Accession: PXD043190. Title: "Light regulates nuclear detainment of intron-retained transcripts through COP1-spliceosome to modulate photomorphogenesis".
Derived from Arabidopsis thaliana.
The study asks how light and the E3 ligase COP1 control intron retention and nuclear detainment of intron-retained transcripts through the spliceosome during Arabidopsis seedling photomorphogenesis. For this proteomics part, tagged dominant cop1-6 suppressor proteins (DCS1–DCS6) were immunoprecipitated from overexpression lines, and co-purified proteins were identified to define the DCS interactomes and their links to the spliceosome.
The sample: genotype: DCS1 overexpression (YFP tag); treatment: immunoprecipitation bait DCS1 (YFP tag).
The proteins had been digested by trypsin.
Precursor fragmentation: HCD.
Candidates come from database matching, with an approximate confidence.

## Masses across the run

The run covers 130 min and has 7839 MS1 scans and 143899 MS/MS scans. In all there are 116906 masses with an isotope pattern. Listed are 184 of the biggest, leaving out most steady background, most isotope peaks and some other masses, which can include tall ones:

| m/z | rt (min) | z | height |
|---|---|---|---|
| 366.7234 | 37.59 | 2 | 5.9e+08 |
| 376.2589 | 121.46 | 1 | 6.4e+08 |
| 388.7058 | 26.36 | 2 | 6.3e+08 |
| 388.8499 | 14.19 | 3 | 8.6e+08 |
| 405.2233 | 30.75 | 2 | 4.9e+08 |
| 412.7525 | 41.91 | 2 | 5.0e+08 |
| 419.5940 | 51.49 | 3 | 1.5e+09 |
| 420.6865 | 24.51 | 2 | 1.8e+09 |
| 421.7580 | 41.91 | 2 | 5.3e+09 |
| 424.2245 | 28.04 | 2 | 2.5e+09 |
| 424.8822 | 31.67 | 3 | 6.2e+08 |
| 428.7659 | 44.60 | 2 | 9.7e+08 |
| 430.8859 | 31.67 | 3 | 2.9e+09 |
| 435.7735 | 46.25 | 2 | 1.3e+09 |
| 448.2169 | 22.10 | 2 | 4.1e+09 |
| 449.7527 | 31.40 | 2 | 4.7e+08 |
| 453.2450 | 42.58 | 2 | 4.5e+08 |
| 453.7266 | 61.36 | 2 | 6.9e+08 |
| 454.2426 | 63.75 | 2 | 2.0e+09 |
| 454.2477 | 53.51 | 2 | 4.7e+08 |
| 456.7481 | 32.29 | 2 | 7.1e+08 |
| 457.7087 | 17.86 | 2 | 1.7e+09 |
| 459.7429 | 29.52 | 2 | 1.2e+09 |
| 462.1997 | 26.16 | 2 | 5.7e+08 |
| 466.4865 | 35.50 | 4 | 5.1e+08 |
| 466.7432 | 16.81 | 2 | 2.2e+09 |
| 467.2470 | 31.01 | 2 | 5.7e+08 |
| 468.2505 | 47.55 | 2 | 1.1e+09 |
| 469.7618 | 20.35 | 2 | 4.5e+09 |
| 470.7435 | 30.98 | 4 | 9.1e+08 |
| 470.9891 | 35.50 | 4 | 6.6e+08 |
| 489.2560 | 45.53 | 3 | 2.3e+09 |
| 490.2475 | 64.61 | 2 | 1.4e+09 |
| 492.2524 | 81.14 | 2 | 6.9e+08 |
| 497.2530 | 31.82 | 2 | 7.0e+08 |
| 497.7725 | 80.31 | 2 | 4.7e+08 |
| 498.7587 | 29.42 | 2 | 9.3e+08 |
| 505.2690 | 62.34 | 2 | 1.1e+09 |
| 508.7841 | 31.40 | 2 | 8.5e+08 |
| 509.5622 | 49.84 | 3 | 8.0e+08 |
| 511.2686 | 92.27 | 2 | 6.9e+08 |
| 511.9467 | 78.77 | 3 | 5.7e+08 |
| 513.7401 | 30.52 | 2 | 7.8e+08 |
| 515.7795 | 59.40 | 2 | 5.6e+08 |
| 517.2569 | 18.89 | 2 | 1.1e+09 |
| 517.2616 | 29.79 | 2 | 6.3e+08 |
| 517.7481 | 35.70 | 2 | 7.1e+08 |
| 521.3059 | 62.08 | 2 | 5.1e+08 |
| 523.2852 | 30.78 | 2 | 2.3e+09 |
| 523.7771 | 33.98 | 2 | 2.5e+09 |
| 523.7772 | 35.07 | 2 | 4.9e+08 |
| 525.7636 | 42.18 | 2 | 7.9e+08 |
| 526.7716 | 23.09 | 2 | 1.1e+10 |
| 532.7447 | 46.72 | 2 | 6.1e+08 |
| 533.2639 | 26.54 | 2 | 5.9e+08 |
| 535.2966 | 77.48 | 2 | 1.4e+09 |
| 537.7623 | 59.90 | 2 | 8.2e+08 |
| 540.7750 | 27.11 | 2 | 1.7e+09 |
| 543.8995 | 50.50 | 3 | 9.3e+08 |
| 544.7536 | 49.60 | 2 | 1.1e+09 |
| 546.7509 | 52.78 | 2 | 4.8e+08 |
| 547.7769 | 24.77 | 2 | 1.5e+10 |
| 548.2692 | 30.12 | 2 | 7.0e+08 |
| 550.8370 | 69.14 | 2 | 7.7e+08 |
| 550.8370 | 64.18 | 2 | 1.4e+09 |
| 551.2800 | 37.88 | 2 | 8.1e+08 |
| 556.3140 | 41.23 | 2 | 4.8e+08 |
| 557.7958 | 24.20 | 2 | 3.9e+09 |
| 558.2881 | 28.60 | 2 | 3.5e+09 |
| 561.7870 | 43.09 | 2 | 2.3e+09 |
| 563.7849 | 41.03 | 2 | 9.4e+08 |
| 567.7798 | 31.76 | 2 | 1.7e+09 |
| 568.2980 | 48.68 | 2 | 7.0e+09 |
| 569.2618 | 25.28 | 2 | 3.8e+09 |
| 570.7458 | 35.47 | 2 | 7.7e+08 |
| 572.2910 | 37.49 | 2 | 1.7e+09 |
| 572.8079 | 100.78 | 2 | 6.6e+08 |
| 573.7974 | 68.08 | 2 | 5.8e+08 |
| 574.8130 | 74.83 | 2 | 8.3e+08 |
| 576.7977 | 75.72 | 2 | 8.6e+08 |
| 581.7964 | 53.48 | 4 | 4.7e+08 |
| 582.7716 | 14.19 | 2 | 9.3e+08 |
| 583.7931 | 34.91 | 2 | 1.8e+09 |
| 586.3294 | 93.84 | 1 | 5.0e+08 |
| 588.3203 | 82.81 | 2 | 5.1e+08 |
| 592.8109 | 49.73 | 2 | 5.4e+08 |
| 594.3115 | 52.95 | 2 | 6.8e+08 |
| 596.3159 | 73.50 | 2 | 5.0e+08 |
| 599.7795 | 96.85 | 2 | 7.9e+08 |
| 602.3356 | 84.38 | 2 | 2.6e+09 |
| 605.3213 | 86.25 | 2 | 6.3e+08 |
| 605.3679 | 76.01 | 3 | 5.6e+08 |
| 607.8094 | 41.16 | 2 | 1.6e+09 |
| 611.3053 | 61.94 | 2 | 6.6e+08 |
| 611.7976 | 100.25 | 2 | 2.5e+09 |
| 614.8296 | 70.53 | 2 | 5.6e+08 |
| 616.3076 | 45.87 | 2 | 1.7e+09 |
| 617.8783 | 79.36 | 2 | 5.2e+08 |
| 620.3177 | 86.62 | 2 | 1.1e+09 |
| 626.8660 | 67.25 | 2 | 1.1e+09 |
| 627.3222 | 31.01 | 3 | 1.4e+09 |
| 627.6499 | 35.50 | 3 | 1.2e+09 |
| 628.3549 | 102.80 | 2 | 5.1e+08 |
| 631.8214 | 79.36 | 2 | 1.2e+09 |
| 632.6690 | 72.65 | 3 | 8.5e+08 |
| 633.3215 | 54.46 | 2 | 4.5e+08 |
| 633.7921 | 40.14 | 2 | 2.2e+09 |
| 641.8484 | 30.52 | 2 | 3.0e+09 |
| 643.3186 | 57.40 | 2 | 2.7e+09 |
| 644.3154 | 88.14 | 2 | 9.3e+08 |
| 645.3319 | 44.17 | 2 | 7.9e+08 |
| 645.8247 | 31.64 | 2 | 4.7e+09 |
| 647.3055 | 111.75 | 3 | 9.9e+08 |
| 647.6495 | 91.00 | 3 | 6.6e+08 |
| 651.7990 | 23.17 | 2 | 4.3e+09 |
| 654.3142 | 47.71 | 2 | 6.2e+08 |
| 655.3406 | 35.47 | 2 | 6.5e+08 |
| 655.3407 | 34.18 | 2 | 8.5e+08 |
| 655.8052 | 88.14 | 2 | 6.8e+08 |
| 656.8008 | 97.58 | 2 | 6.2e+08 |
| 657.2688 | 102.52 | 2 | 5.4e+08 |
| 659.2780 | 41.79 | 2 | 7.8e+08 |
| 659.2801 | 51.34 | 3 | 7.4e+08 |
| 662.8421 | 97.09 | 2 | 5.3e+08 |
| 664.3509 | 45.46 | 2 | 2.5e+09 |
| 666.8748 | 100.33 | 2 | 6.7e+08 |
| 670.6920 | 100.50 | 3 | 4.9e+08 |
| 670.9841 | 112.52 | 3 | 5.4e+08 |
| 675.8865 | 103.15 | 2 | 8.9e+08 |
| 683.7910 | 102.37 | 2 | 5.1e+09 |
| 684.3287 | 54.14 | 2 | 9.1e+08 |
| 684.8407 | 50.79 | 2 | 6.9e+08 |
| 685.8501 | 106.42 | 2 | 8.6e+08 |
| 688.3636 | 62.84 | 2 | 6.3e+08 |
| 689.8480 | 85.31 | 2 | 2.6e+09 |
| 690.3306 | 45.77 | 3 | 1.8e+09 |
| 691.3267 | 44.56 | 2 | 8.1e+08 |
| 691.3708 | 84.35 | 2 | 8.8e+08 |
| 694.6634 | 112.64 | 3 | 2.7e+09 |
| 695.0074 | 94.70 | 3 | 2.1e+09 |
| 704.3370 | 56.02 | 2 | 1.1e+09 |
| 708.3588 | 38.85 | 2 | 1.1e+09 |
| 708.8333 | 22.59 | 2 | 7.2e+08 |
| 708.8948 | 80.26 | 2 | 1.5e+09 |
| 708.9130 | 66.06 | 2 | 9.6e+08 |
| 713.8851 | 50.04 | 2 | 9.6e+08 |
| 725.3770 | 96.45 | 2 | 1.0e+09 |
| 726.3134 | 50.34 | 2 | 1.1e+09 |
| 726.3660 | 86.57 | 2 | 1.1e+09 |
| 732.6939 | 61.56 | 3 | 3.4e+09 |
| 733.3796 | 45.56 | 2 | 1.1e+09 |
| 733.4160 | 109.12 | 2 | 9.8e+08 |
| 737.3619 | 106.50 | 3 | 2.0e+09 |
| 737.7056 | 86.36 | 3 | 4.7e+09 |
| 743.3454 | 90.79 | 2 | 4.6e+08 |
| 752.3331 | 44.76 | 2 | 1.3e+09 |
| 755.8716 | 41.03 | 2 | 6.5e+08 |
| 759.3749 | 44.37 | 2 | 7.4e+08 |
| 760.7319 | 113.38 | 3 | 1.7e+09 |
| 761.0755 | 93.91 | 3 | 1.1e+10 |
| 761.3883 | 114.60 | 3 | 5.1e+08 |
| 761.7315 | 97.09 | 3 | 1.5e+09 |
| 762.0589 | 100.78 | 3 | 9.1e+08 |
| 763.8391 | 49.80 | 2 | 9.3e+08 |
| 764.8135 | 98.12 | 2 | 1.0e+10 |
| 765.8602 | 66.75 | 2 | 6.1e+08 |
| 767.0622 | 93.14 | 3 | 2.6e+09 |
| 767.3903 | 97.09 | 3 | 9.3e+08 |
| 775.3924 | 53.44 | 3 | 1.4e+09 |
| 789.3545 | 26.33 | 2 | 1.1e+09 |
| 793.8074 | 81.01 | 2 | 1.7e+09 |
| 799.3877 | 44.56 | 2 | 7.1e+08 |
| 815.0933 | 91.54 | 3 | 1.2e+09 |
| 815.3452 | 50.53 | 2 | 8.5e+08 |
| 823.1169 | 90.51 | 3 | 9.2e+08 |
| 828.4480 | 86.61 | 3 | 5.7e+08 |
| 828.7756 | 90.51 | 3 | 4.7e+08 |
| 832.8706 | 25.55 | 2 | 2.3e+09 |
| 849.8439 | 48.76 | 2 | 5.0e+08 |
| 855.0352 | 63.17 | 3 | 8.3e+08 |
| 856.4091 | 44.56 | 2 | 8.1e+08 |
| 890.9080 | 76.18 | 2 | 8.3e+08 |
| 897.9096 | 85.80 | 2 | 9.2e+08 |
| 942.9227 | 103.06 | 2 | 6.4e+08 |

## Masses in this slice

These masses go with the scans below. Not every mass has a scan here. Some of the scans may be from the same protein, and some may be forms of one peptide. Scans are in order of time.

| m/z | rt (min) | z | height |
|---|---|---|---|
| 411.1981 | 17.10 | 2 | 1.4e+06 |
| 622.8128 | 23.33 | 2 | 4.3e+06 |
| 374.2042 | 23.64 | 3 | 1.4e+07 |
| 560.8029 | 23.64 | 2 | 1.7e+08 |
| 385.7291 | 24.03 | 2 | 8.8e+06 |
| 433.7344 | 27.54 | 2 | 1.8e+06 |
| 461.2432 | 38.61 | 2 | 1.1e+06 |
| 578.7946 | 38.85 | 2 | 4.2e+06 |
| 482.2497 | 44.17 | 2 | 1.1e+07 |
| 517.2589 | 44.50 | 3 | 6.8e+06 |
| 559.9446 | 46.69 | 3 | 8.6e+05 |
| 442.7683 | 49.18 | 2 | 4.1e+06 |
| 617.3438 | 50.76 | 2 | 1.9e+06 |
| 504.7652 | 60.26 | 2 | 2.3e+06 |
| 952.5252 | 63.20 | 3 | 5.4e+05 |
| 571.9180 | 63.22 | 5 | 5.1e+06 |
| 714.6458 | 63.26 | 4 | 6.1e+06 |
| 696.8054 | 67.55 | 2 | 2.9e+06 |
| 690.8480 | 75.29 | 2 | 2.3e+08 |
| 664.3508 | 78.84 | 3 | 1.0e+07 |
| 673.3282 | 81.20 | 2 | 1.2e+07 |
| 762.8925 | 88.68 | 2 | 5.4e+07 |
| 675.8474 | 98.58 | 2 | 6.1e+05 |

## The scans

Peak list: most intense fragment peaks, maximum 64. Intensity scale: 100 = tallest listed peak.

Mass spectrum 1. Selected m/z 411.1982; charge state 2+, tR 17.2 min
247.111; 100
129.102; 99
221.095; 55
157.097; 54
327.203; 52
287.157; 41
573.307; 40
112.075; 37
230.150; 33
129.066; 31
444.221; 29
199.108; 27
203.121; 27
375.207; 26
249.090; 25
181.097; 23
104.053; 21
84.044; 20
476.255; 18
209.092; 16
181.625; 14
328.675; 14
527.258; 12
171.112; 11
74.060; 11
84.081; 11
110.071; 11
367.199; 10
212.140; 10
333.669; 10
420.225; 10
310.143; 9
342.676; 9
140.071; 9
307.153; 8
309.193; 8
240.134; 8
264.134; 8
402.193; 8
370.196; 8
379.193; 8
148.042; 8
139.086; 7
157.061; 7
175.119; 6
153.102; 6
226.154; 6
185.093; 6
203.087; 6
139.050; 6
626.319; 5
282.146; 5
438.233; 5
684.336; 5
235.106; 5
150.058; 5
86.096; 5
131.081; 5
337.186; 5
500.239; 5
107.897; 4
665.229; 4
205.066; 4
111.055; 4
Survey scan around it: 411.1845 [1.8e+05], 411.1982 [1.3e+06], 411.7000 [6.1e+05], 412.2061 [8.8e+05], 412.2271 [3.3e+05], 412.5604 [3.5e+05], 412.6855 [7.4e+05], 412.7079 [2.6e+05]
Interpreted peaks:
| m/z | ion |
|---|---|
| 150.058 | y1 |
| 247.111 | y2 |
| 375.207 | y3 |
| 476.255 | y4 |
| 573.307 | y5 |
| 287.157 | y5++ |
| 249.090 | b2 |
| 328.675 | y6-H2O++ |
| 185.093 | b2-CH4SO |
| 282.146 | b3-CH4SO |
| 221.095 | a2 |
| 402.193 | p-H2O++ |
| 309.193 | internal PTK-H2O |
| 327.203 | internal PTK |
| 74.060 | imm T |
| 84.081 | imm K-NH3 |
| 104.053 | imm M |
Top candidate: M(ox)TPTKPM
Confidence in the match: 99%
From: Elongation factor 1-alpha 1 (A1, P0DH99)

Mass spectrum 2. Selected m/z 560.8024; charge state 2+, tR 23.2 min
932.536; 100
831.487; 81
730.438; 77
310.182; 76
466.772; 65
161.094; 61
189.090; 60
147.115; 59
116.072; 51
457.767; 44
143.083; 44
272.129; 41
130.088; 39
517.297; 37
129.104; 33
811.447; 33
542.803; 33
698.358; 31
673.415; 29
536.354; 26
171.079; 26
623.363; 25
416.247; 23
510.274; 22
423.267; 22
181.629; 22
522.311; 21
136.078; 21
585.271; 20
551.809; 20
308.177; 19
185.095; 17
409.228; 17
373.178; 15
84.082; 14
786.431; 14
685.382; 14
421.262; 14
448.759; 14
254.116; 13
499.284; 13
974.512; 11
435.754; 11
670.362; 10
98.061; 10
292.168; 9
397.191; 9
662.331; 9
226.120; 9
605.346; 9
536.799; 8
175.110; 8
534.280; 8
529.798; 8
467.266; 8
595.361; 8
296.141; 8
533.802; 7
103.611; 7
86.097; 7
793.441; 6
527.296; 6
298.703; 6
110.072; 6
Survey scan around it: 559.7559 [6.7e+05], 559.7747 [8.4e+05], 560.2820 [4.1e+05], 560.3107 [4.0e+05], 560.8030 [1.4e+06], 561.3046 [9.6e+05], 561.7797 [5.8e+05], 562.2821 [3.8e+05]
Interpreted peaks:
| m/z | ion |
|---|---|
| 147.115 | y1 |
| 310.182 | y2 |
| 423.267 | y3 |
| 536.354 | y4 |
| 673.415 | y5 |
| 730.438 | y6 |
| 831.487 | y7 |
| 416.247 | y7++ |
| 932.536 | y8 |
| 466.772 | y8++ |
| 517.297 | y9++ |
| 189.090 | b2 |
| 585.271 | b6 |
| 698.358 | b7 |
| 811.447 | b8 |
| 974.512 | b9 |
| 129.104 | y1-H2O |
| 130.088 | y1-NH3 |
| 457.767 | y8-H2O++ |
| 171.079 | b2-H2O |
| 272.129 | b3-H2O |
| 373.178 | b4-H2O |
| 793.441 | b8-H2O |
| 161.094 | a2 |
| 670.362 | a7 |
| 551.809 | p-H2O++ |
| 296.141 | internal TGH |
| 308.177 | internal GHL |
| 397.191 | internal TTGH |
| 409.228 | internal TGHL |
| 421.262 | internal GHLI |
| 84.082 | imm K-NH3 |
| 86.097 | imm L/I |
| 110.072 | imm H |
| 136.078 | imm Y |
Top candidate: STTTGHLIYK
Confidence in the match: 99%
From: Elongation factor 1-alpha 1 (A1, P0DH99)

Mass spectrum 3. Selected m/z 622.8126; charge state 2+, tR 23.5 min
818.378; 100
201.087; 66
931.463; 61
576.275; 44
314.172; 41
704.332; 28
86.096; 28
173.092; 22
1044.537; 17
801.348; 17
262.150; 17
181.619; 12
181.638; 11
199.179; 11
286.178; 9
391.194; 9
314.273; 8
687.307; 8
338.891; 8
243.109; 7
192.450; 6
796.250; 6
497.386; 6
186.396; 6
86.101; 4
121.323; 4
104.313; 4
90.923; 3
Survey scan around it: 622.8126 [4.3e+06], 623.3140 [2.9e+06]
Interpreted peaks:
| m/z | ion |
|---|---|
| 262.150 | y2 |
| 391.194 | y3 |
| 576.275 | y5 |
| 704.332 | y6 |
| 818.378 | y7 |
| 931.463 | y8 |
| 1044.537 | y9 |
| 201.087 | b2 |
| 314.172 | b3 |
| 687.307 | y6-NH3 |
| 801.348 | y7-NH3 |
| 173.092 | a2 |
| 286.178 | a3 |
| 243.109 | internal NQ |
| 86.096 | imm L/I |
Top candidate: AEIINQGQESR
Confidence in the match: 99%
From: Long-chain-fatty-acid--[acyl-carrier-protein] ligase AEE15, chloroplastic (AAE15, Q8W471)

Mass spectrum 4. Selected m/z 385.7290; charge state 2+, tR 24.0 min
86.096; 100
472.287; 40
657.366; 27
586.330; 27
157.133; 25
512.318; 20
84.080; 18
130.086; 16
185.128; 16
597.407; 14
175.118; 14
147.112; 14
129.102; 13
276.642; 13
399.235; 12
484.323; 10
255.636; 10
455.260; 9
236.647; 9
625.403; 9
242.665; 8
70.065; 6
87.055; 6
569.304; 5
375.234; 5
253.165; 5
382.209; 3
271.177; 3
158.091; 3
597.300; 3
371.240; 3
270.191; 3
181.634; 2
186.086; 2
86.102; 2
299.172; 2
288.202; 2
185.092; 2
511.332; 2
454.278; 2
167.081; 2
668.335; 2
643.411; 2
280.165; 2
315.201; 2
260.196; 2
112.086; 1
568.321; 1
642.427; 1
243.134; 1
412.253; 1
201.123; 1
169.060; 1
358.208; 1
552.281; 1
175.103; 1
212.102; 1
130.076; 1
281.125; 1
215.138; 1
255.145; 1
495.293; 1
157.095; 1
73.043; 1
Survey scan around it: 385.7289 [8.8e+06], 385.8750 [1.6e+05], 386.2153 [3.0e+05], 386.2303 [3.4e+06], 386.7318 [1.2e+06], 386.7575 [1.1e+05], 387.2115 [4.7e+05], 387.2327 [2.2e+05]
Interpreted peaks:
| m/z | ion |
|---|---|
| 175.118 | y1 |
| 288.202 | y2 |
| 375.234 | y3 |
| 472.287 | y4 |
| 236.647 | y4++ |
| 586.330 | y5 |
| 657.366 | y6 |
| 185.128 | b2 |
| 299.172 | b3 |
| 158.091 | y1-NH3 |
| 270.191 | y2-H2O |
| 358.208 | y3-NH3 |
| 454.278 | y4-H2O |
| 455.260 | y4-NH3 |
| 568.321 | y5-H2O |
| 569.304 | y5-NH3 |
| 157.133 | a2 |
| 271.177 | a3 |
| 157.095 | internal PS-CO |
| 167.081 | internal PS-H2O |
| 185.092 | internal PS |
| 186.086 | internal AN |
| 201.123 | internal SL |
| 212.102 | internal NP |
| 70.065 | imm P |
| 86.096 | imm L/I |
| 87.055 | imm N |
| 112.086 | imm R-NH3 |
Top candidate: IANPSLR
Confidence in the match: 99%
From: Adenine nucleotide transporter BT1, chloroplastic/mitochondrial (BT1, Q9SUV1)

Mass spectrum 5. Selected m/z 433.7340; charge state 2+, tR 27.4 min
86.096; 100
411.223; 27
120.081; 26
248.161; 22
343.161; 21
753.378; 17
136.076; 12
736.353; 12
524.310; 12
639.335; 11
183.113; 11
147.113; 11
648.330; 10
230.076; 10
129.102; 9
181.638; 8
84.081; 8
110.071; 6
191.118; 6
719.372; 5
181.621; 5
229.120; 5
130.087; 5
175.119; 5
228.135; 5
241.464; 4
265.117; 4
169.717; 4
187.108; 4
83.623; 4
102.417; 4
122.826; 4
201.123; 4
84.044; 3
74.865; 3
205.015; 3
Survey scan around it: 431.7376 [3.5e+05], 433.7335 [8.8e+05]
Interpreted peaks:
| m/z | ion |
|---|---|
| 147.113 | y1 |
| 248.161 | y2 |
| 411.223 | y3 |
| 524.310 | y4 |
| 639.335 | y5 |
| 753.378 | y6 |
| 228.135 | b2 |
| 343.161 | b3 |
| 129.102 | y1-H2O |
| 130.087 | y1-NH3 |
| 736.353 | y6-NH3 |
| 201.123 | internal DL-CO |
| 229.120 | internal DL |
| 230.076 | internal ND |
| 265.117 | internal YT |
| 84.081 | imm K-NH3 |
| 86.096 | imm L/I |
| 136.076 | imm Y |
Top candidate: LNDLYTK
Confidence in the match: 99%
From: Adenine nucleotide transporter BT1, chloroplastic/mitochondrial (BT1, Q9SUV1)

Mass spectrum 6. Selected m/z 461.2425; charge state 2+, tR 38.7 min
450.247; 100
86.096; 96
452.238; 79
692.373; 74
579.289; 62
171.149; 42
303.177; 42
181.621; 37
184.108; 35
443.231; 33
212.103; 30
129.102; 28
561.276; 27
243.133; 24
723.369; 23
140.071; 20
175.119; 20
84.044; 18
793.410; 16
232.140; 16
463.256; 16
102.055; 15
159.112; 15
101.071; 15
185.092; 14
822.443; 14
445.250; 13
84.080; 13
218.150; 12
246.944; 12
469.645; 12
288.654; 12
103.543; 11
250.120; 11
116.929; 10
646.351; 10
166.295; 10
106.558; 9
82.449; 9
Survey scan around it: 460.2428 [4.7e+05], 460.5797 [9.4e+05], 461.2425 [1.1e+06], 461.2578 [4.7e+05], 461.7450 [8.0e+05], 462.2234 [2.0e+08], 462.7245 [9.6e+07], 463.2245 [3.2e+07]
Interpreted peaks:
| m/z | ion |
|---|---|
| 175.119 | y1 |
| 232.140 | y2 |
| 303.177 | y3 |
| 450.247 | y4 |
| 579.289 | y5 |
| 692.373 | y6 |
| 561.276 | y5-H2O |
| 212.103 | b2-H2O |
| 101.071 | a1 |
| 452.238 | p-H2O++ |
| 243.133 | internal LE |
| 84.044 | imm E-H2O |
| 86.096 | imm L/I |
| 102.055 | imm E |
Top candidate: QTLEFAGR
Confidence in the match: 99%
From: ABC transporter G family member 32 (ABCG32, O81016)

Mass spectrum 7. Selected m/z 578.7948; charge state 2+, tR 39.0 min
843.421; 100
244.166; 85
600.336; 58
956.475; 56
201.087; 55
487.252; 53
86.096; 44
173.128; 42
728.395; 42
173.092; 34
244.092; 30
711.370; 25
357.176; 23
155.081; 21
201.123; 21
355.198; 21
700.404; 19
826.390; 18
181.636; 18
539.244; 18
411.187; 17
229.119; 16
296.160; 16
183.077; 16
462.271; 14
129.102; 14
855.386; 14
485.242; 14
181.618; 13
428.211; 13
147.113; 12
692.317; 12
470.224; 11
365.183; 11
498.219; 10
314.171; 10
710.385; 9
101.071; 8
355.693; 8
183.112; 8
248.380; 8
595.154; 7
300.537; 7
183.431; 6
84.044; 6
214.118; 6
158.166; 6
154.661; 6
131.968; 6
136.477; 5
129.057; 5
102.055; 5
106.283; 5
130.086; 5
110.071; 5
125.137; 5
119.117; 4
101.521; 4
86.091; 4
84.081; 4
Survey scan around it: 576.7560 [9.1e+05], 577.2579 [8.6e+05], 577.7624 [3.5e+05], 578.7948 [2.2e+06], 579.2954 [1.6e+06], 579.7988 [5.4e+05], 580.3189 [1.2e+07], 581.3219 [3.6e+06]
Interpreted peaks:
| m/z | ion |
|---|---|
| 147.113 | y1 |
| 244.166 | y2 |
| 487.252 | y4 |
| 600.336 | y5 |
| 728.395 | y6 |
| 843.421 | y7 |
| 201.087 | b2 |
| 314.171 | b3 |
| 129.102 | y1-H2O |
| 130.086 | y1-NH3 |
| 355.198 | y3-H2O |
| 470.224 | y4-NH3 |
| 710.385 | y6-H2O |
| 711.370 | y6-NH3 |
| 355.693 | y6-H2O++ |
| 826.390 | y7-NH3 |
| 183.077 | b2-H2O |
| 296.160 | b3-H2O |
| 411.187 | b4-H2O |
| 539.244 | b5-H2O |
| 102.055 | a1 |
| 173.092 | a2 |
| 201.123 | internal LD-CO |
| 229.119 | internal LD |
| 244.092 | internal DQ |
| 357.176 | internal LDQ |
| 428.211 | internal ALDQ |
| 84.044 | imm E-H2O |
| 84.081 | imm K-NH3 |
| 86.096 | imm L/I |
| 101.071 | imm Q |
Top candidate: EALDQINEPK
Confidence in the match: 99%
From: Elongation factor 1-alpha 1 (A1, P0DH99)

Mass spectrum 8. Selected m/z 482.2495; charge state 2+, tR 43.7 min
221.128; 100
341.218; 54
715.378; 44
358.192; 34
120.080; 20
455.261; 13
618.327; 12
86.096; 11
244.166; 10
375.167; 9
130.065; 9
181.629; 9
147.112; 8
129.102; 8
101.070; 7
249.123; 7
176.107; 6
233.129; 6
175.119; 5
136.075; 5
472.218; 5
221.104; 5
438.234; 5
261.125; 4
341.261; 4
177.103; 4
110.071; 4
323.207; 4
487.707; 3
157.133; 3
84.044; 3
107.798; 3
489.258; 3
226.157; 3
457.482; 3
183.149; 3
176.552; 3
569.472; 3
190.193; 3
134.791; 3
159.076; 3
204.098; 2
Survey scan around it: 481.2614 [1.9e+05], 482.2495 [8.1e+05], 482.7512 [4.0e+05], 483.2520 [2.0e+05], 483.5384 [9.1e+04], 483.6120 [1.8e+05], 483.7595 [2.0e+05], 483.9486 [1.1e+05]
Interpreted peaks:
| m/z | ion |
|---|---|
| 147.112 | y1 |
| 244.166 | y2 |
| 341.218 | y3 |
| 455.261 | y4 |
| 618.327 | y5 |
| 715.378 | y6 |
| 358.192 | y6++ |
| 249.123 | b2 |
| 129.102 | y1-H2O |
| 226.157 | y2-H2O |
| 323.207 | y3-H2O |
| 438.234 | y4-NH3 |
| 221.128 | a2 |
| 233.129 | internal PY-CO |
| 261.125 | internal PY |
| 375.167 | internal PYN |
| 472.218 | internal PYNP |
| 120.080 | imm F |
| 136.075 | imm Y |
Top candidate: TFPYNPPK
Confidence in the match: 99%
From: Uncharacterized protein (AXX17_At3g46660, A0A384KXG3)

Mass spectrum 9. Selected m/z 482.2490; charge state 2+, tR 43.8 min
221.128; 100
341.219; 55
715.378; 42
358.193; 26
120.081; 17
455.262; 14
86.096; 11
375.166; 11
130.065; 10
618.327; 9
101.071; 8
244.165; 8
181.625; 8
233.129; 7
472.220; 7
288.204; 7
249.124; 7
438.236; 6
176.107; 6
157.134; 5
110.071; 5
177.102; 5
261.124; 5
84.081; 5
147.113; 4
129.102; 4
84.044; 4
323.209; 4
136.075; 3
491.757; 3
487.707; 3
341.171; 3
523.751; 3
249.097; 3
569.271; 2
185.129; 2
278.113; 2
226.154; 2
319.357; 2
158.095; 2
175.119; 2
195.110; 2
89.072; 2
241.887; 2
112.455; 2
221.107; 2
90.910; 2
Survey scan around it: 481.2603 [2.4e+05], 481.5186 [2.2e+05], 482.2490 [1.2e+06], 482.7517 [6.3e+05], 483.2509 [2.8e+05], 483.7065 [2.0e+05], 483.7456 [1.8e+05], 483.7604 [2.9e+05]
Same precursor as scan 8 and at about the same time. Recurring here: that scan's b2, y1, y2, y3, y4, y5, y6 and y6++.
Interpreted peaks:
| m/z | ion |
|---|---|
| 147.113 | y1 |
| 244.165 | y2 |
| 341.219 | y3 |
| 455.262 | y4 |
| 618.327 | y5 |
| 715.378 | y6 |
| 358.193 | y6++ |
| 249.124 | b2 |
| 129.102 | y1-H2O |
| 226.154 | y2-H2O |
| 323.209 | y3-H2O |
| 438.236 | y4-NH3 |
| 221.128 | a2 |
| 233.129 | internal PY-CO |
| 261.124 | internal PY |
| 278.113 | internal YN |
| 375.166 | internal PYN |
| 472.220 | internal PYNP |
| 569.271 | internal PYNPP |
| 84.081 | imm K-NH3 |
| 120.081 | imm F |
| 136.075 | imm Y |
Top candidate: TFPYNPPK
Confidence in the match: 99%
From: Uncharacterized protein (AXX17_At3g46660, A0A384KXG3)

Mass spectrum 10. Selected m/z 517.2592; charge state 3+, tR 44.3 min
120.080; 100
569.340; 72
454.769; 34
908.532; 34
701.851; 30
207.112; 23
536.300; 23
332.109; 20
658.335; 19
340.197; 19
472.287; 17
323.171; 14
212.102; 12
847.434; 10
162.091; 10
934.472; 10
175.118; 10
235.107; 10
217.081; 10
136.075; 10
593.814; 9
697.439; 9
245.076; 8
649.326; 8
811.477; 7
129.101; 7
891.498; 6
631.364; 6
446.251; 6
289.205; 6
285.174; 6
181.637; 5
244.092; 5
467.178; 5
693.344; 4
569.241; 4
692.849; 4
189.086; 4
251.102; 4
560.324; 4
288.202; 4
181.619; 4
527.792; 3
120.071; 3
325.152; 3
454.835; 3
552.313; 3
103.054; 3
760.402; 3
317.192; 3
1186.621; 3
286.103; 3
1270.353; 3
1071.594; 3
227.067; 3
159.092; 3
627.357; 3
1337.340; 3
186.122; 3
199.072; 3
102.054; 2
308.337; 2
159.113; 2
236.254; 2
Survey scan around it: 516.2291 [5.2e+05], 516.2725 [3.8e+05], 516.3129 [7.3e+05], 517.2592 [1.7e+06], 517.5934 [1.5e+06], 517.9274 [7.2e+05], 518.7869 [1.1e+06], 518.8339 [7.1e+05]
Interpreted peaks:
| m/z | ion |
|---|---|
| 175.118 | y1 |
| 472.287 | y4 |
| 569.340 | y5 |
| 285.174 | y5++ |
| 697.439 | y6 |
| 811.477 | y7 |
| 908.532 | y8 |
| 454.769 | y8++ |
| 1071.594 | y9 |
| 536.300 | y9++ |
| 1186.621 | y10 |
| 593.814 | y10++ |
| 658.335 | y11++ |
| 701.851 | y12++ |
| 235.107 | b2 |
| 552.313 | y5-NH3 |
| 891.498 | y8-NH3 |
| 446.251 | y8-NH3++ |
| 527.792 | y9-NH3++ |
| 649.326 | y11-H2O++ |
| 692.849 | y12-H2O++ |
| 693.344 | y12-NH3++ |
| 207.112 | a2 |
| 189.086 | internal SE-CO |
| 199.072 | internal SE-H2O |
| 212.102 | internal PN |
| 217.081 | internal SE |
| 227.067 | internal ED-H2O |
| 245.076 | internal ED |
| 332.109 | internal SED |
| 340.197 | internal PNK |
| 102.054 | imm E |
| 120.080 | imm F |
| 136.075 | imm Y |
Top candidate: FSEDYPNKPPTVR
Confidence in the match: 99%
From: Ubiquitin-conjugating enzyme E2 1 (UBC1, P25865) (or a close relative)

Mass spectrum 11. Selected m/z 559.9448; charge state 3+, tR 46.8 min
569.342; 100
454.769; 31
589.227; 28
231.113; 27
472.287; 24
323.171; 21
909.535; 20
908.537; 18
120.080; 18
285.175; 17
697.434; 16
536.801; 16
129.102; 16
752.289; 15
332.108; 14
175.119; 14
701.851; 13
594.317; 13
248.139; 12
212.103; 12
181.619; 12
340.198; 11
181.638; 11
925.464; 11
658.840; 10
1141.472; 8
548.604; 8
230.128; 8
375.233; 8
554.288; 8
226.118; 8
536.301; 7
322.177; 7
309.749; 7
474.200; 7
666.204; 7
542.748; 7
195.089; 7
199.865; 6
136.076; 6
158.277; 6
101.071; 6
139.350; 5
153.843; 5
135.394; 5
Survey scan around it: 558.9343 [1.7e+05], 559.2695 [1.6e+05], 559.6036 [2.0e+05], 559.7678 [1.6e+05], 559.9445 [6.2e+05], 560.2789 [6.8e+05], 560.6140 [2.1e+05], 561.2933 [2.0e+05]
Relative to scan 10, the neutral mass is about 128.06 Da heavier. Shared peaks include that scan's y4, y5, y5++, y6, y8, y8++, y9++ and y12++.
Interpreted peaks:
| m/z | ion |
|---|---|
| 175.119 | y1 |
| 375.233 | y3 |
| 472.287 | y4 |
| 569.342 | y5 |
| 285.175 | y5++ |
| 697.434 | y6 |
| 908.537 | y8 |
| 454.769 | y8++ |
| 536.301 | y9++ |
| 701.851 | y12++ |
| 474.200 | b4-H2O |
| 589.227 | b5-H2O |
| 752.289 | b6-H2O |
| 101.071 | a1 |
| 248.139 | a2 |
| 212.103 | internal PN |
| 332.108 | internal SED |
| 340.198 | internal PNK |
| 120.080 | imm F |
| 136.076 | imm Y |
| 909.535 | y8 isotope |
Top candidate: QFSEDYPNKPPTVR
Confidence in the match: 99%
From: Ubiquitin-conjugating enzyme E2 1 (UBC1, P25865) (or a close relative)

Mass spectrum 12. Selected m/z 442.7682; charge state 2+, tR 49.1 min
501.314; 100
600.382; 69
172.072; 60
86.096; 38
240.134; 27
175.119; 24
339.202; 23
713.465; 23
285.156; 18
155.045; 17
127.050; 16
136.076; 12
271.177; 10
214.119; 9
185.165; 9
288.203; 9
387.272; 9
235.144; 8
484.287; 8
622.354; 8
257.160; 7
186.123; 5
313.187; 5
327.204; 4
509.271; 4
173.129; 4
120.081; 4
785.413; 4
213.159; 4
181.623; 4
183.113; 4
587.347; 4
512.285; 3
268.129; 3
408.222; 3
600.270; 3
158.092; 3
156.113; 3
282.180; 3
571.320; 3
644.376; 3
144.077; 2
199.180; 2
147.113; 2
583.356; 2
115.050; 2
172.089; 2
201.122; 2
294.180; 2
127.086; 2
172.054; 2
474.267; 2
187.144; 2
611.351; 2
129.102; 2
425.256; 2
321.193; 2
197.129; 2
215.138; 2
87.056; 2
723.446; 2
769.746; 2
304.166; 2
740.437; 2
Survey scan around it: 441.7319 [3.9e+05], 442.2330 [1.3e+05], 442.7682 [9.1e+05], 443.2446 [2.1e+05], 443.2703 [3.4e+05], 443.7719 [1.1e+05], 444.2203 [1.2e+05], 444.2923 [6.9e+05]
Interpreted peaks:
| m/z | ion |
|---|---|
| 175.119 | y1 |
| 288.203 | y2 |
| 387.272 | y3 |
| 501.314 | y4 |
| 600.382 | y5 |
| 713.465 | y6 |
| 172.072 | b2 |
| 285.156 | b3 |
| 158.092 | y1-NH3 |
| 271.177 | y2-NH3 |
| 484.287 | y4-NH3 |
| 583.356 | y5-NH3 |
| 155.045 | b2-NH3 |
| 268.129 | b3-NH3 |
| 144.077 | a2 |
| 257.160 | a3 |
| 185.165 | internal LV-CO |
| 186.123 | internal VN-CO |
| 213.159 | internal LV |
| 214.119 | internal VN |
| 313.187 | internal VNV |
| 327.204 | internal NLV |
| 86.096 | imm L/I |
| 87.056 | imm N |
Top candidate: GNLVNVIR
Confidence in the match: 99%
From: Adenine nucleotide transporter BT1, chloroplastic/mitochondrial (BT1, Q9SUV1)

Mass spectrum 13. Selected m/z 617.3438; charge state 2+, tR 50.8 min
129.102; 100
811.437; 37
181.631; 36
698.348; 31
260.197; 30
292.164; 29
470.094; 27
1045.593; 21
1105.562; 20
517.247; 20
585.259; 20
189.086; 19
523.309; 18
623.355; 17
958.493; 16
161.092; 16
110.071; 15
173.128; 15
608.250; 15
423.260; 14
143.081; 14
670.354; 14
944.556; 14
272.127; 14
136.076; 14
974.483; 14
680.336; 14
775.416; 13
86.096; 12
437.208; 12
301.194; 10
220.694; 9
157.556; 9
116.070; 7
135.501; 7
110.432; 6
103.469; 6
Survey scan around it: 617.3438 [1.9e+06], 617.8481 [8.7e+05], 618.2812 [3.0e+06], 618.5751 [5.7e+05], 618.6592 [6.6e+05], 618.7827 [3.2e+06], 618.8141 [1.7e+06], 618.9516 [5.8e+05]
Relative to scan 2, the neutral mass is about 113.08 Da heavier. Shared peaks include scan 2's b2, b6, b7 and b8. Shifted by that mass, divided by the ion's charge: scan 2's y1 to 260.197 (y2 here), y2 to 423.260 (y3 here), y7 to 944.556 (y8 here), y8++ to 523.309 (y9++ here).
Interpreted peaks:
| m/z | ion |
|---|---|
| 260.197 | y2 |
| 423.260 | y3 |
| 944.556 | y8 |
| 1045.593 | y9 |
| 523.309 | y9++ |
| 189.086 | b2 |
| 585.259 | b6 |
| 698.348 | b7 |
| 811.437 | b8 |
| 974.483 | b9 |
| 272.127 | b3-H2O |
| 680.336 | b7-H2O |
| 161.092 | a2 |
| 670.354 | a7 |
| 292.164 | internal YK |
| 86.096 | imm L/I |
| 110.071 | imm H |
| 136.076 | imm Y |
Top candidate: STTTGHLIYKL
Confidence in the match: 99%
From: Elongation factor 1-alpha 1 (A1, P0DH99)

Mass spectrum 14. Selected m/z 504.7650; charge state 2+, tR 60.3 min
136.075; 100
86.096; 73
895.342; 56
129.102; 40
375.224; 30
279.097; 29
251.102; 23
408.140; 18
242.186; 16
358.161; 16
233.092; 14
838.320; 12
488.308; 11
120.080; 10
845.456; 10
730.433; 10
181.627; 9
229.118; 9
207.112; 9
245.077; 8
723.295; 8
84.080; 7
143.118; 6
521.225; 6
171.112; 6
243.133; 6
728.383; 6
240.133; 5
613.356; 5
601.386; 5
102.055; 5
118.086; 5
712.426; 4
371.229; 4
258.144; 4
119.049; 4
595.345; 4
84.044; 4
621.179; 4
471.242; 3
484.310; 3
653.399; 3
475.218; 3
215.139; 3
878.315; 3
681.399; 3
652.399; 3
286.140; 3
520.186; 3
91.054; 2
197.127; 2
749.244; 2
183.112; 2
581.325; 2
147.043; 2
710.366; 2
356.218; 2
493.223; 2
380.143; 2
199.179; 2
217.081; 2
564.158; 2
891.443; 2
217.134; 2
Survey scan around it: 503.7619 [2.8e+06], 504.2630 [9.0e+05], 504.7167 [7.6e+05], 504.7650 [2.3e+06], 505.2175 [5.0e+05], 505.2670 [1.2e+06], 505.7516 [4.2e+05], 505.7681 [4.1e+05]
Interpreted peaks:
| m/z | ion |
|---|---|
| 118.086 | y1 |
| 375.224 | y3 |
| 488.308 | y4 |
| 601.386 | y5 |
| 730.433 | y6 |
| 845.456 | y7 |
| 279.097 | b2 |
| 408.140 | b3 |
| 521.225 | b4 |
| 891.443 | b7 |
| 229.118 | y2-H2O |
| 712.426 | y6-H2O |
| 251.102 | a2 |
| 380.143 | a3 |
| 215.139 | internal EI-CO |
| 217.081 | internal DE-CO |
| 240.133 | internal KE-H2O |
| 242.186 | internal IK |
| 243.133 | internal EI |
| 245.077 | internal DE |
| 258.144 | internal KE |
| 356.218 | internal EII |
| 358.161 | internal DEI |
| 371.229 | internal IKE |
| 471.242 | internal DEII |
| 484.310 | internal EIIK |
| 84.044 | imm E-H2O |
| 84.080 | imm K-NH3 |
| 86.096 | imm L/I |
| 102.055 | imm E |
| 136.075 | imm Y |
Top candidate: YDEIIKEV
Confidence in the match: 99%
From: Elongation factor 1-alpha 1 (A1, P0DH99)

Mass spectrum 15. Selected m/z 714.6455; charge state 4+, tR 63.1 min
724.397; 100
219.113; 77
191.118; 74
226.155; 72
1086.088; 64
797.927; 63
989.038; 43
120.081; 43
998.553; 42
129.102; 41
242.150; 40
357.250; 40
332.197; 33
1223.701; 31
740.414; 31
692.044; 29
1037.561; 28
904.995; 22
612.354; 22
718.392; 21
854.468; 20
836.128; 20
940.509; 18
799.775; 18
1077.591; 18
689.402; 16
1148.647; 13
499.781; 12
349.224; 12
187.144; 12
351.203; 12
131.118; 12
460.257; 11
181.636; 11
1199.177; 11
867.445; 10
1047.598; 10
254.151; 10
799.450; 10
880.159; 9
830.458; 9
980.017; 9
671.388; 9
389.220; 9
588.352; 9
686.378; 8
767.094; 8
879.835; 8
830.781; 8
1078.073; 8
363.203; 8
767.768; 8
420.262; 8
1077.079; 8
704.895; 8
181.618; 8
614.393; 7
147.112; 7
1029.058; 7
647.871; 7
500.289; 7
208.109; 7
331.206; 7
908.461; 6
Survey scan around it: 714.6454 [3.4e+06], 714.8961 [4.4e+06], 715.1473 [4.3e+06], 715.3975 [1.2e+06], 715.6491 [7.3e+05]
Interpreted peaks:
| m/z | ion |
|---|---|
| 147.112 | y1 |
| 357.250 | y3 |
| 614.393 | y5 |
| 998.553 | y9 |
| 499.781 | y9++ |
| 1223.701 | y11 |
| 612.354 | y11++ |
| 647.871 | y12++ |
| 704.895 | y13++ |
| 740.414 | y14++ |
| 797.927 | y15++ |
| 854.468 | y16++ |
| 904.995 | y17++ |
| 940.509 | y18++ |
| 989.038 | y19++ |
| 1037.561 | y20++ |
| 692.044 | y20+++ |
| 1086.088 | y21++ |
| 767.094 | y22+++ |
| 799.450 | y23+++ |
| 879.835 | y25+++ |
| 219.113 | b2 |
| 332.197 | b3 |
| 460.257 | b4 |
| 1047.598 | b10 |
| 1148.647 | b11 |
| 724.397 | b14++ |
| 129.102 | y1-H2O |
| 1029.058 | y20-NH3++ |
| 1077.079 | y21-H2O++ |
| 191.118 | a2 |
| 226.155 | internal PK |
| 242.150 | internal LQ |
| 363.203 | internal PPPA |
| 389.220 | internal FLQ |
| 420.262 | internal PKPP |
| 588.352 | internal PKPPPA |
| 120.081 | imm F |
Top candidate: AFLQPKPPPATIDANAPKPTGEKEPLK
Confidence in the match: 99%
From: Uncharacterized protein (AXX17_At3g46660, A0A384KXG3)

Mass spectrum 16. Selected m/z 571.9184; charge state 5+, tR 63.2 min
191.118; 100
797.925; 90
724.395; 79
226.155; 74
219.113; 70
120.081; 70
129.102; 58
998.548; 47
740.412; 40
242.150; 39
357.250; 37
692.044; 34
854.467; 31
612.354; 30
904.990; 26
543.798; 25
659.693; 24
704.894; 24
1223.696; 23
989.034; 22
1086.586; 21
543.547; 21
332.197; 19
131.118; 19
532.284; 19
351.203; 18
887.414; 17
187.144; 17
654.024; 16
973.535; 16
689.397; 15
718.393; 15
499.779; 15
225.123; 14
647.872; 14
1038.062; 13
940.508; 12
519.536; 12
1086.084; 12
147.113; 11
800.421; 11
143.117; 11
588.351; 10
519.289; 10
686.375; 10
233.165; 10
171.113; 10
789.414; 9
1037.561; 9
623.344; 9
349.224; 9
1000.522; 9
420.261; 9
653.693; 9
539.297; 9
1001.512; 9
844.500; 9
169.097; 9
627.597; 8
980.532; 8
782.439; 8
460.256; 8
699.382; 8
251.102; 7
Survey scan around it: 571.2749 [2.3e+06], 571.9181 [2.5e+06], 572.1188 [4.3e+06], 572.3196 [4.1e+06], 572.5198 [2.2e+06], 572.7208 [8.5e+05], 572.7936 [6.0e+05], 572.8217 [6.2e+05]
Same neutral mass as scan 15, in a different charge state and at about the same time. Shared peaks include that scan's y15++, y16++, y17++, y18++, y19++, y20++, y20+++ and y21++.
Interpreted peaks:
| m/z | ion |
|---|---|
| 147.113 | y1 |
| 357.250 | y3 |
| 998.548 | y9 |
| 499.779 | y9++ |
| 1223.696 | y11 |
| 612.354 | y11++ |
| 647.872 | y12++ |
| 704.894 | y13++ |
| 740.412 | y14++ |
| 797.925 | y15++ |
| 532.284 | y15+++ |
| 854.467 | y16++ |
| 904.990 | y17++ |
| 940.508 | y18++ |
| 989.034 | y19++ |
| 659.693 | y19+++ |
| 1037.561 | y20++ |
| 692.044 | y20+++ |
| 1086.084 | y21++ |
| 219.113 | b2 |
| 332.197 | b3 |
| 460.256 | b4 |
| 724.395 | b14++ |
| 129.102 | y1-H2O |
| 782.439 | y7-H2O |
| 980.532 | y9-H2O |
| 789.414 | y15-NH3++ |
| 539.297 | b5-H2O |
| 191.118 | a2 |
| 169.097 | internal PA |
| 226.155 | internal PK |
| 242.150 | internal LQ |
| 420.261 | internal PKPP |
| 588.351 | internal PKPPPA |
| 120.081 | imm F |
| 1038.062 | y20++ isotope |
| 1086.586 | y21++ isotope |
Top candidate: AFLQPKPPPATIDANAPKPTGEKEPLK
Confidence in the match: 99%
From: Uncharacterized protein (AXX17_At3g46660, A0A384KXG3)

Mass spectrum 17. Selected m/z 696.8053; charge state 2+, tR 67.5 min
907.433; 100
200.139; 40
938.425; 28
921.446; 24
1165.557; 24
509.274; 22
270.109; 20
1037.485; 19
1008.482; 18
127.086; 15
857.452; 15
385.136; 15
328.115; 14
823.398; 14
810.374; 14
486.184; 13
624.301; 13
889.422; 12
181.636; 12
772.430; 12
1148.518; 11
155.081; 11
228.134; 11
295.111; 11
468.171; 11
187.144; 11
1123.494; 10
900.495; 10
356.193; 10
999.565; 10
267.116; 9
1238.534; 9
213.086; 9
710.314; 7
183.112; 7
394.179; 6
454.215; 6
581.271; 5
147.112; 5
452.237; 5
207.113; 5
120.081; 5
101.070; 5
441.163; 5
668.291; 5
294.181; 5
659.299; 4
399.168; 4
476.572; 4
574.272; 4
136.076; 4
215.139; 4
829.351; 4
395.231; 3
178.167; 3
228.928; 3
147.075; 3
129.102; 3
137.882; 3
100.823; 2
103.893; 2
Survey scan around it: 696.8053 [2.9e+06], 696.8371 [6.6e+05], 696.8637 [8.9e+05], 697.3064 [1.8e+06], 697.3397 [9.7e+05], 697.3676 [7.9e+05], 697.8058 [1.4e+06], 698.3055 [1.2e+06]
Interpreted peaks:
| m/z | ion |
|---|---|
| 147.112 | y1 |
| 294.181 | y2 |
| 395.231 | y3 |
| 509.274 | y5 |
| 624.301 | y6 |
| 810.374 | y7 |
| 907.433 | y8 |
| 454.215 | y8++ |
| 1008.482 | y9 |
| 1123.494 | y10 |
| 1238.534 | y11 |
| 668.291 | y12++ |
| 155.081 | b2 |
| 270.109 | b3 |
| 385.136 | b4 |
| 486.184 | b5 |
| 129.102 | y1-H2O |
| 889.422 | y8-H2O |
| 659.299 | y12-H2O++ |
| 468.171 | b5-H2O |
| 127.086 | a2 |
| 213.086 | internal PD |
| 328.115 | internal PDD |
| 399.168 | internal PWD |
| 120.081 | imm F |
Top candidate: GPDDTPWDGGTFK
Confidence in the match: 99%
From: Ubiquitin-conjugating enzyme E2 1 (UBC1, P25865) (or a close relative)

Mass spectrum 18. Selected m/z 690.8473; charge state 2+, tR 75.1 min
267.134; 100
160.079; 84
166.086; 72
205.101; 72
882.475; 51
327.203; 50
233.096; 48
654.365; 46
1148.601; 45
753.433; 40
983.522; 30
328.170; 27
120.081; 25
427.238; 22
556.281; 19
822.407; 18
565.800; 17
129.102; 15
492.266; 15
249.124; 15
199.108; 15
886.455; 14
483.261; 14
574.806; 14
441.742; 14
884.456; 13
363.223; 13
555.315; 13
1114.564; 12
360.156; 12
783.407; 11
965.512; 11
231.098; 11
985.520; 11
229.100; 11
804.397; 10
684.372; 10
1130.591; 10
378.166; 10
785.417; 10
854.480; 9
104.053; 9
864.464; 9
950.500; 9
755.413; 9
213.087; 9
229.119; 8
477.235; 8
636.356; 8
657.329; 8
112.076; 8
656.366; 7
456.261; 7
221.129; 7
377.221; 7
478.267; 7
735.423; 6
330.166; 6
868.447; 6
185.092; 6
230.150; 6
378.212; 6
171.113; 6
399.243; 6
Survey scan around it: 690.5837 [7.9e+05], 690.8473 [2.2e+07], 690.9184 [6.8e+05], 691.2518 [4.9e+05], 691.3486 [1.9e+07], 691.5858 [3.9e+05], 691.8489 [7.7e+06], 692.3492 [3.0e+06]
Interpreted peaks:
| m/z | ion |
|---|---|
| 166.086 | y1 |
| 267.134 | y2 |
| 822.407 | y7 |
| 950.500 | y8 |
| 1148.601 | y10 |
| 574.806 | y10++ |
| 233.096 | b2 |
| 886.455 | b8 |
| 985.520 | b9 |
| 1114.564 | b10 |
| 249.124 | y2-H2O |
| 378.166 | y3-H2O |
| 477.235 | y4-H2O |
| 804.397 | y7-H2O |
| 1130.591 | y10-H2O |
| 565.800 | y10-H2O++ |
| 868.447 | b8-H2O |
| 205.101 | a2 |
| 171.113 | internal TP-CO |
| 199.108 | internal TP |
| 213.087 | internal ET-H2O |
| 229.100 | internal PM |
| 229.119 | internal VE |
| 230.150 | internal TK |
| 231.098 | internal ET |
| 327.203 | internal PTK |
| 328.170 | internal PMV |
| 330.166 | internal VET |
| 427.238 | internal PMVV |
| 456.261 | internal KPMV |
| 556.281 | internal PMVVE |
| 654.365 | internal PTKPMV |
| 657.329 | internal PMVVET |
| 104.053 | imm M |
| 120.081 | imm F |
Top candidate: MTPTKPMVVETF
Confidence in the match: 98%
From: Elongation factor 1-alpha 1 (A1, P0DH99)

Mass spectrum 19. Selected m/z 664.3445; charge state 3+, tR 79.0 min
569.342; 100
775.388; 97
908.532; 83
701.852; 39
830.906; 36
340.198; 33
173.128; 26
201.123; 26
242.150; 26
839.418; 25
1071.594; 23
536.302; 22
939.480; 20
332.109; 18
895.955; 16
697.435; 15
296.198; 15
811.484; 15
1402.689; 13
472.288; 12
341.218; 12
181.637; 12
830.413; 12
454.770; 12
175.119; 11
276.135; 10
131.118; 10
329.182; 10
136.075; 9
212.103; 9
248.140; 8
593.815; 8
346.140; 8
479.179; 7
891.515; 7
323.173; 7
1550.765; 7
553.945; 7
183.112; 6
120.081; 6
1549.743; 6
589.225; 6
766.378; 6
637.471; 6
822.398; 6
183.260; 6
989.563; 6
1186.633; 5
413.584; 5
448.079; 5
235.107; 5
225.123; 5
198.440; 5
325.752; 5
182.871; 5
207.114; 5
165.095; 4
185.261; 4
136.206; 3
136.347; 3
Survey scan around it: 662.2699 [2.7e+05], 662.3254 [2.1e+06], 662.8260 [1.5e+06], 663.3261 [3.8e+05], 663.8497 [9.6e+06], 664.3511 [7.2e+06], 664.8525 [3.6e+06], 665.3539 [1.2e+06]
Relative to scan 11, this peptide measures about 313.20 Da heavier. Recurring here: scan 11's y1, y4, y5, y6, y8, y8++, y9++ and y12++.
Interpreted peaks:
| m/z | ion |
|---|---|
| 175.119 | y1 |
| 472.288 | y4 |
| 569.342 | y5 |
| 697.435 | y6 |
| 811.484 | y7 |
| 908.532 | y8 |
| 454.770 | y8++ |
| 1071.594 | y9 |
| 536.302 | y9++ |
| 1186.633 | y10 |
| 593.815 | y10++ |
| 1402.689 | y12 |
| 701.852 | y12++ |
| 775.388 | y13++ |
| 839.418 | y14++ |
| 895.955 | y15++ |
| 939.480 | y16++ |
| 201.123 | b2 |
| 891.515 | y8-NH3 |
| 766.378 | y13-H2O++ |
| 830.413 | y14-H2O++ |
| 830.906 | y14-NH3++ |
| 183.112 | b2-H2O |
| 296.198 | b3-H2O |
| 173.128 | a2 |
| 207.114 | internal FS-CO |
| 212.103 | internal PN |
| 235.107 | internal FS |
| 242.150 | internal LQ |
| 248.140 | internal QF-CO |
| 276.135 | internal QF |
| 329.182 | internal SLQ |
| 332.109 | internal SED |
| 340.198 | internal PNK |
| 479.179 | internal FSED |
| 120.081 | imm F |
| 136.075 | imm Y |
Top candidate: LSLQFSEDYPNKPPTVR
Confidence in the match: 99%
From: Ubiquitin-conjugating enzyme E2 1 (UBC1, P25865) (or a close relative)

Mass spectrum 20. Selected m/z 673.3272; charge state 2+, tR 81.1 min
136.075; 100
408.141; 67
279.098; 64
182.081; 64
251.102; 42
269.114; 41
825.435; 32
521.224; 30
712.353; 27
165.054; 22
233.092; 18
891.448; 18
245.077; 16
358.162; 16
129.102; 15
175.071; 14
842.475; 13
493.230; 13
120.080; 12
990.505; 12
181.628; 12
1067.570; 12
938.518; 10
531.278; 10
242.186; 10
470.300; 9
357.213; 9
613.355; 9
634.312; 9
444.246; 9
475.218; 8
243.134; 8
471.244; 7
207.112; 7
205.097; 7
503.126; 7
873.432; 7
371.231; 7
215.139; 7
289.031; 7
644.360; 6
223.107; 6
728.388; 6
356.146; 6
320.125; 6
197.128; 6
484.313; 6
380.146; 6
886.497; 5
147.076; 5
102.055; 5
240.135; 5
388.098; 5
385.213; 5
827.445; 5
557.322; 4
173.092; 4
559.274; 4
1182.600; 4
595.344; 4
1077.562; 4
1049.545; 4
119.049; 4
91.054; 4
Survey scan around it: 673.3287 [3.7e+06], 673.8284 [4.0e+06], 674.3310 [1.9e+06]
Compared with scan 14, this peptide measures about 337.12 Da heavier. Recurring here: scan 14's b2, b3, b4 and b7. Shifted by that mass: that scan's y3 to 712.353 (y6 here), y4 to 825.435 (y7 here), y5 to 938.518 (y8 here), y6 to 1067.570 (y9 here), y7 to 1182.600 (y10 here).
Interpreted peaks:
| m/z | ion |
|---|---|
| 182.081 | y1 |
| 269.114 | y2 |
| 356.146 | y3 |
| 712.353 | y6 |
| 825.435 | y7 |
| 938.518 | y8 |
| 1067.570 | y9 |
| 1182.600 | y10 |
| 279.098 | b2 |
| 408.141 | b3 |
| 521.224 | b4 |
| 634.312 | b5 |
| 891.448 | b7 |
| 990.505 | b8 |
| 1077.562 | b9 |
| 1049.545 | y9-H2O |
| 873.432 | b7-H2O |
| 251.102 | a2 |
| 380.146 | a3 |
| 493.230 | a4 |
| 147.076 | internal SS-CO |
| 175.071 | internal SS |
| 215.139 | internal EI-CO |
| 242.186 | internal IK |
| 243.134 | internal EI |
| 245.077 | internal DE |
| 357.213 | internal KEV |
| 358.162 | internal DEI |
| 371.231 | internal IKE |
| 444.246 | internal KEVS |
| 470.300 | internal IKEV |
| 471.244 | internal DEII |
| 484.313 | internal EIIK |
| 102.055 | imm E |
| 136.075 | imm Y |
Top candidate: YDEIIKEVSSY
Confidence in the match: 99%
From: Elongation factor 1-alpha 1 (A1, P0DH99)

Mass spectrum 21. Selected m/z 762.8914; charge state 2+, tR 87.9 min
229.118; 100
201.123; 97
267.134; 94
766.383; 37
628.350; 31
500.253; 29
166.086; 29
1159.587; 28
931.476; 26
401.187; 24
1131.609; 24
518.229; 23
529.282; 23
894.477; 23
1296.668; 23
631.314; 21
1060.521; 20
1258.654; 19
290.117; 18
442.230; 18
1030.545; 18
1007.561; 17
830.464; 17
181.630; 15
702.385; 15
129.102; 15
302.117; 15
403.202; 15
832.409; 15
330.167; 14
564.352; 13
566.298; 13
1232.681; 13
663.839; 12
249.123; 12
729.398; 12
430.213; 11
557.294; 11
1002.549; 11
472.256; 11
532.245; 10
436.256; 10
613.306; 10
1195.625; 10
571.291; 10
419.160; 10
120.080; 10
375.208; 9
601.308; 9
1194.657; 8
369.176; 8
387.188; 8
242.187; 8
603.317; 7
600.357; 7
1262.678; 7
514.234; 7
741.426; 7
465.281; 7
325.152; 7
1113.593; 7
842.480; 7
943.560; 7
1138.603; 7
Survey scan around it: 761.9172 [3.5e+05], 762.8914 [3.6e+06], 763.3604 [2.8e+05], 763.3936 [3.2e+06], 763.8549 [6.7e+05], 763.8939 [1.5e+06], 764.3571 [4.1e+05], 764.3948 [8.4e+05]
Interpreted peaks:
| m/z | ion |
|---|---|
| 166.086 | y1 |
| 267.134 | y2 |
| 766.383 | y7 |
| 894.477 | y8 |
| 1007.561 | y9 |
| 1138.603 | y10 |
| 1195.625 | y11 |
| 1296.668 | y12 |
| 229.118 | b2 |
| 330.167 | b3 |
| 387.188 | b4 |
| 518.229 | b5 |
| 631.314 | b6 |
| 1060.521 | b10 |
| 1159.587 | b11 |
| 1258.654 | b12 |
| 249.123 | y2-H2O |
| 702.385 | y7-CH4SO |
| 943.560 | y9-CH4SO |
| 1232.681 | y12-CH4SO |
| 369.176 | b4-H2O |
| 613.306 | b6-H2O |
| 571.291 | b11-H2O++ |
| 1194.657 | b12-CH4SO |
| 201.123 | a2 |
| 603.317 | a6 |
| 242.187 | internal IK |
| 290.117 | internal TGM |
| 302.117 | internal PGM(ox) |
| 401.187 | internal PGM(ox)V |
| 403.202 | internal TGMI |
| 419.160 | internal ETGM |
| 430.213 | internal KPGM(ox) |
| 500.253 | internal PGM(ox)VV |
| 120.080 | imm F |
Top candidate: VETGMIKPGM(ox)VVTF
Confidence in the match: 80%
Other possibilities: VETGMIKP(ox)GMVVTF - 15%
These differ only in where the modification sits.
From: Elongation factor 1-alpha 1 (A1, P0DH99)

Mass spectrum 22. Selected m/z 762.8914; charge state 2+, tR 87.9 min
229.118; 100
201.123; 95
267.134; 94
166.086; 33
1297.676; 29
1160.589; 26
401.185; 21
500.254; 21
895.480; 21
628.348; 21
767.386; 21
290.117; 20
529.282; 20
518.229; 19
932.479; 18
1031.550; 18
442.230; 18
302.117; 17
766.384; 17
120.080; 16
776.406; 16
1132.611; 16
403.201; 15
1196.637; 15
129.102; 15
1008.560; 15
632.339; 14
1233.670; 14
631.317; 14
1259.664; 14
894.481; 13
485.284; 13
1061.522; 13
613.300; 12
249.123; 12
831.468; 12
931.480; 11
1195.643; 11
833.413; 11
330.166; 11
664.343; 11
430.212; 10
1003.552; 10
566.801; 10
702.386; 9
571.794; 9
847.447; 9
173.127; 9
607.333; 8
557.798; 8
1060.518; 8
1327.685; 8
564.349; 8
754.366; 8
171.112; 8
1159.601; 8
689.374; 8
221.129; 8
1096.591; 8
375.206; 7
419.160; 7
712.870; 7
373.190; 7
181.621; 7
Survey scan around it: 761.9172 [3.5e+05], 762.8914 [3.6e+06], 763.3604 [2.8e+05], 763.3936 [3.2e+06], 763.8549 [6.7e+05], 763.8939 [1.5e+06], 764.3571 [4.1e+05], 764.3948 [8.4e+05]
Interpreted peaks:
| m/z | ion |
|---|---|
| 166.086 | y1 |
| 267.134 | y2 |
| 766.384 | y7 |
| 894.481 | y8 |
| 1195.643 | y11 |
| 229.118 | b2 |
| 330.166 | b3 |
| 518.229 | b5 |
| 631.317 | b6 |
| 1060.518 | b10 |
| 1159.601 | b11 |
| 249.123 | y2-H2O |
| 702.386 | y7-CH4SO |
| 613.300 | b6-H2O |
| 895.480 | b9-H2O |
| 201.123 | a2 |
| 290.117 | internal TGM |
| 302.117 | internal PGM(ox) |
| 401.185 | internal PGM(ox)V |
| 403.201 | internal TGMI |
| 419.160 | internal ETGM |
| 430.212 | internal KPGM(ox) |
| 500.254 | internal PGM(ox)VV |
| 120.080 | imm F |
| 1196.637 | y11 isotope |
Top candidate: VETGMIKPGM(ox)VVTF
Confidence in the match: 85%
Other possibilities: VETGMIKP(ox)GMVVTF - 10%
These differ only in where the modification sits.
From: Elongation factor 1-alpha 1 (A1, P0DH99)

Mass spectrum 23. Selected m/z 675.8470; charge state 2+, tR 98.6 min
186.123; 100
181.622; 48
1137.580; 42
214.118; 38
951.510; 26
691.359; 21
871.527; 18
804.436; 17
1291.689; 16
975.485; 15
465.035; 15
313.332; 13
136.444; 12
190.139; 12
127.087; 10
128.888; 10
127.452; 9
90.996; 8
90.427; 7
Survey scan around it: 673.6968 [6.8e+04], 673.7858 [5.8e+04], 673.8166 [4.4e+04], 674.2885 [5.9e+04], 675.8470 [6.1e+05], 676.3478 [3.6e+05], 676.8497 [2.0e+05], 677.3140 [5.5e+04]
Interpreted peaks:
| m/z | ion |
|---|---|
| 691.359 | y6 |
| 804.436 | y7 |
| 951.510 | y8 |
| 1137.580 | y10 |
| 214.118 | b2 |
| 186.123 | a2 |
Top candidate: NVADFLQEVTSK
Confidence in the match: 90%
From: ABC transporter G family member 32 (ABCG32, O81016)

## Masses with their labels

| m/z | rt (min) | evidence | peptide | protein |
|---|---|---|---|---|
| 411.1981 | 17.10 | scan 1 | M(ox)TPTKPM | A1 |
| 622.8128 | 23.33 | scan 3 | AEIINQGQESR | AAE15 |
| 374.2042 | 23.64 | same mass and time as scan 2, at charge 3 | STTTGHLIYK | A1 |
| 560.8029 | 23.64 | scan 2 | STTTGHLIYK | A1 |
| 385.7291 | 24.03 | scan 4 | IANPSLR | BT1 |
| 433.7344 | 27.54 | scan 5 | LNDLYTK | BT1 |
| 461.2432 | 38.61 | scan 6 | QTLEFAGR | ABCG32 |
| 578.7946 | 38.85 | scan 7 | EALDQINEPK | A1 |
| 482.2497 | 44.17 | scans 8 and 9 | TFPYNPPK | Uncharacterized protein (A0A384KXG3) |
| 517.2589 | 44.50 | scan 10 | FSEDYPNKPPTVR | UBC1 (or a close relative) |
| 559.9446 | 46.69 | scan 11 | QFSEDYPNKPPTVR | UBC1 (or a close relative) |
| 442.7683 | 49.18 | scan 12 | GNLVNVIR | BT1 |
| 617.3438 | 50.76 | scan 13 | STTTGHLIYKL | A1 |
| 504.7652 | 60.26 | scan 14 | YDEIIKEV | A1 |
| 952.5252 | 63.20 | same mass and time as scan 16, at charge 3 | AFLQPKPPPATIDANAPKPTGEKEPLK | Uncharacterized protein (A0A384KXG3) |
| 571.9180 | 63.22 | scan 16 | AFLQPKPPPATIDANAPKPTGEKEPLK | Uncharacterized protein (A0A384KXG3) |
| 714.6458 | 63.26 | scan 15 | AFLQPKPPPATIDANAPKPTGEKEPLK | Uncharacterized protein (A0A384KXG3) |
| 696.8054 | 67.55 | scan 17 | GPDDTPWDGGTFK | UBC1 (or a close relative) |
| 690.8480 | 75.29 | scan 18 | MTPTKPMVVETF | A1 |
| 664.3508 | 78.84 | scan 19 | LSLQFSEDYPNKPPTVR | UBC1 (or a close relative) |
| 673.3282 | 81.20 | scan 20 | YDEIIKEVSSY | A1 |
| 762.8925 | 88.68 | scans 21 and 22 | VETGMIKPGM(ox)VVTF (site uncertain) | A1 |
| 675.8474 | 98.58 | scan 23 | NVADFLQEVTSK | ABCG32 |

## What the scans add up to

- Scans 1, 2, 7, 13, 14, 18, 20, 21 and 22: 8 peptides of Elongation factor 1-alpha 1 (A1, P0DH99). These scans cover residues 21-31, 167-177, 218-227, 255-268 and 392-403 of its 449 residues.
- Scans 4, 5 and 12: 3 peptides of Adenine nucleotide transporter BT1, chloroplastic/mitochondrial (BT1, Q9SUV1). These scans cover residues 69-75, 106-112 and 166-173 of its 392 residues.
- Scans 6 and 23: 2 peptides of ABC transporter G family member 32 (ABCG32, O81016). These scans cover residues 228-235 and 411-422 of its 1420 residues.
- Scans 8, 9, 15 and 16: 2 peptides of Uncharacterized protein (AXX17_At3g46660, A0A384KXG3). These scans cover residues 31-57 and 64-71 of its 145 residues.
- Scans 10, 11, 17 and 19: 4 peptides of Ubiquitin-conjugating enzyme E2 1 (UBC1, P25865). These scans cover residues 42-71 of its 152 residues. Each could also come from a close relative.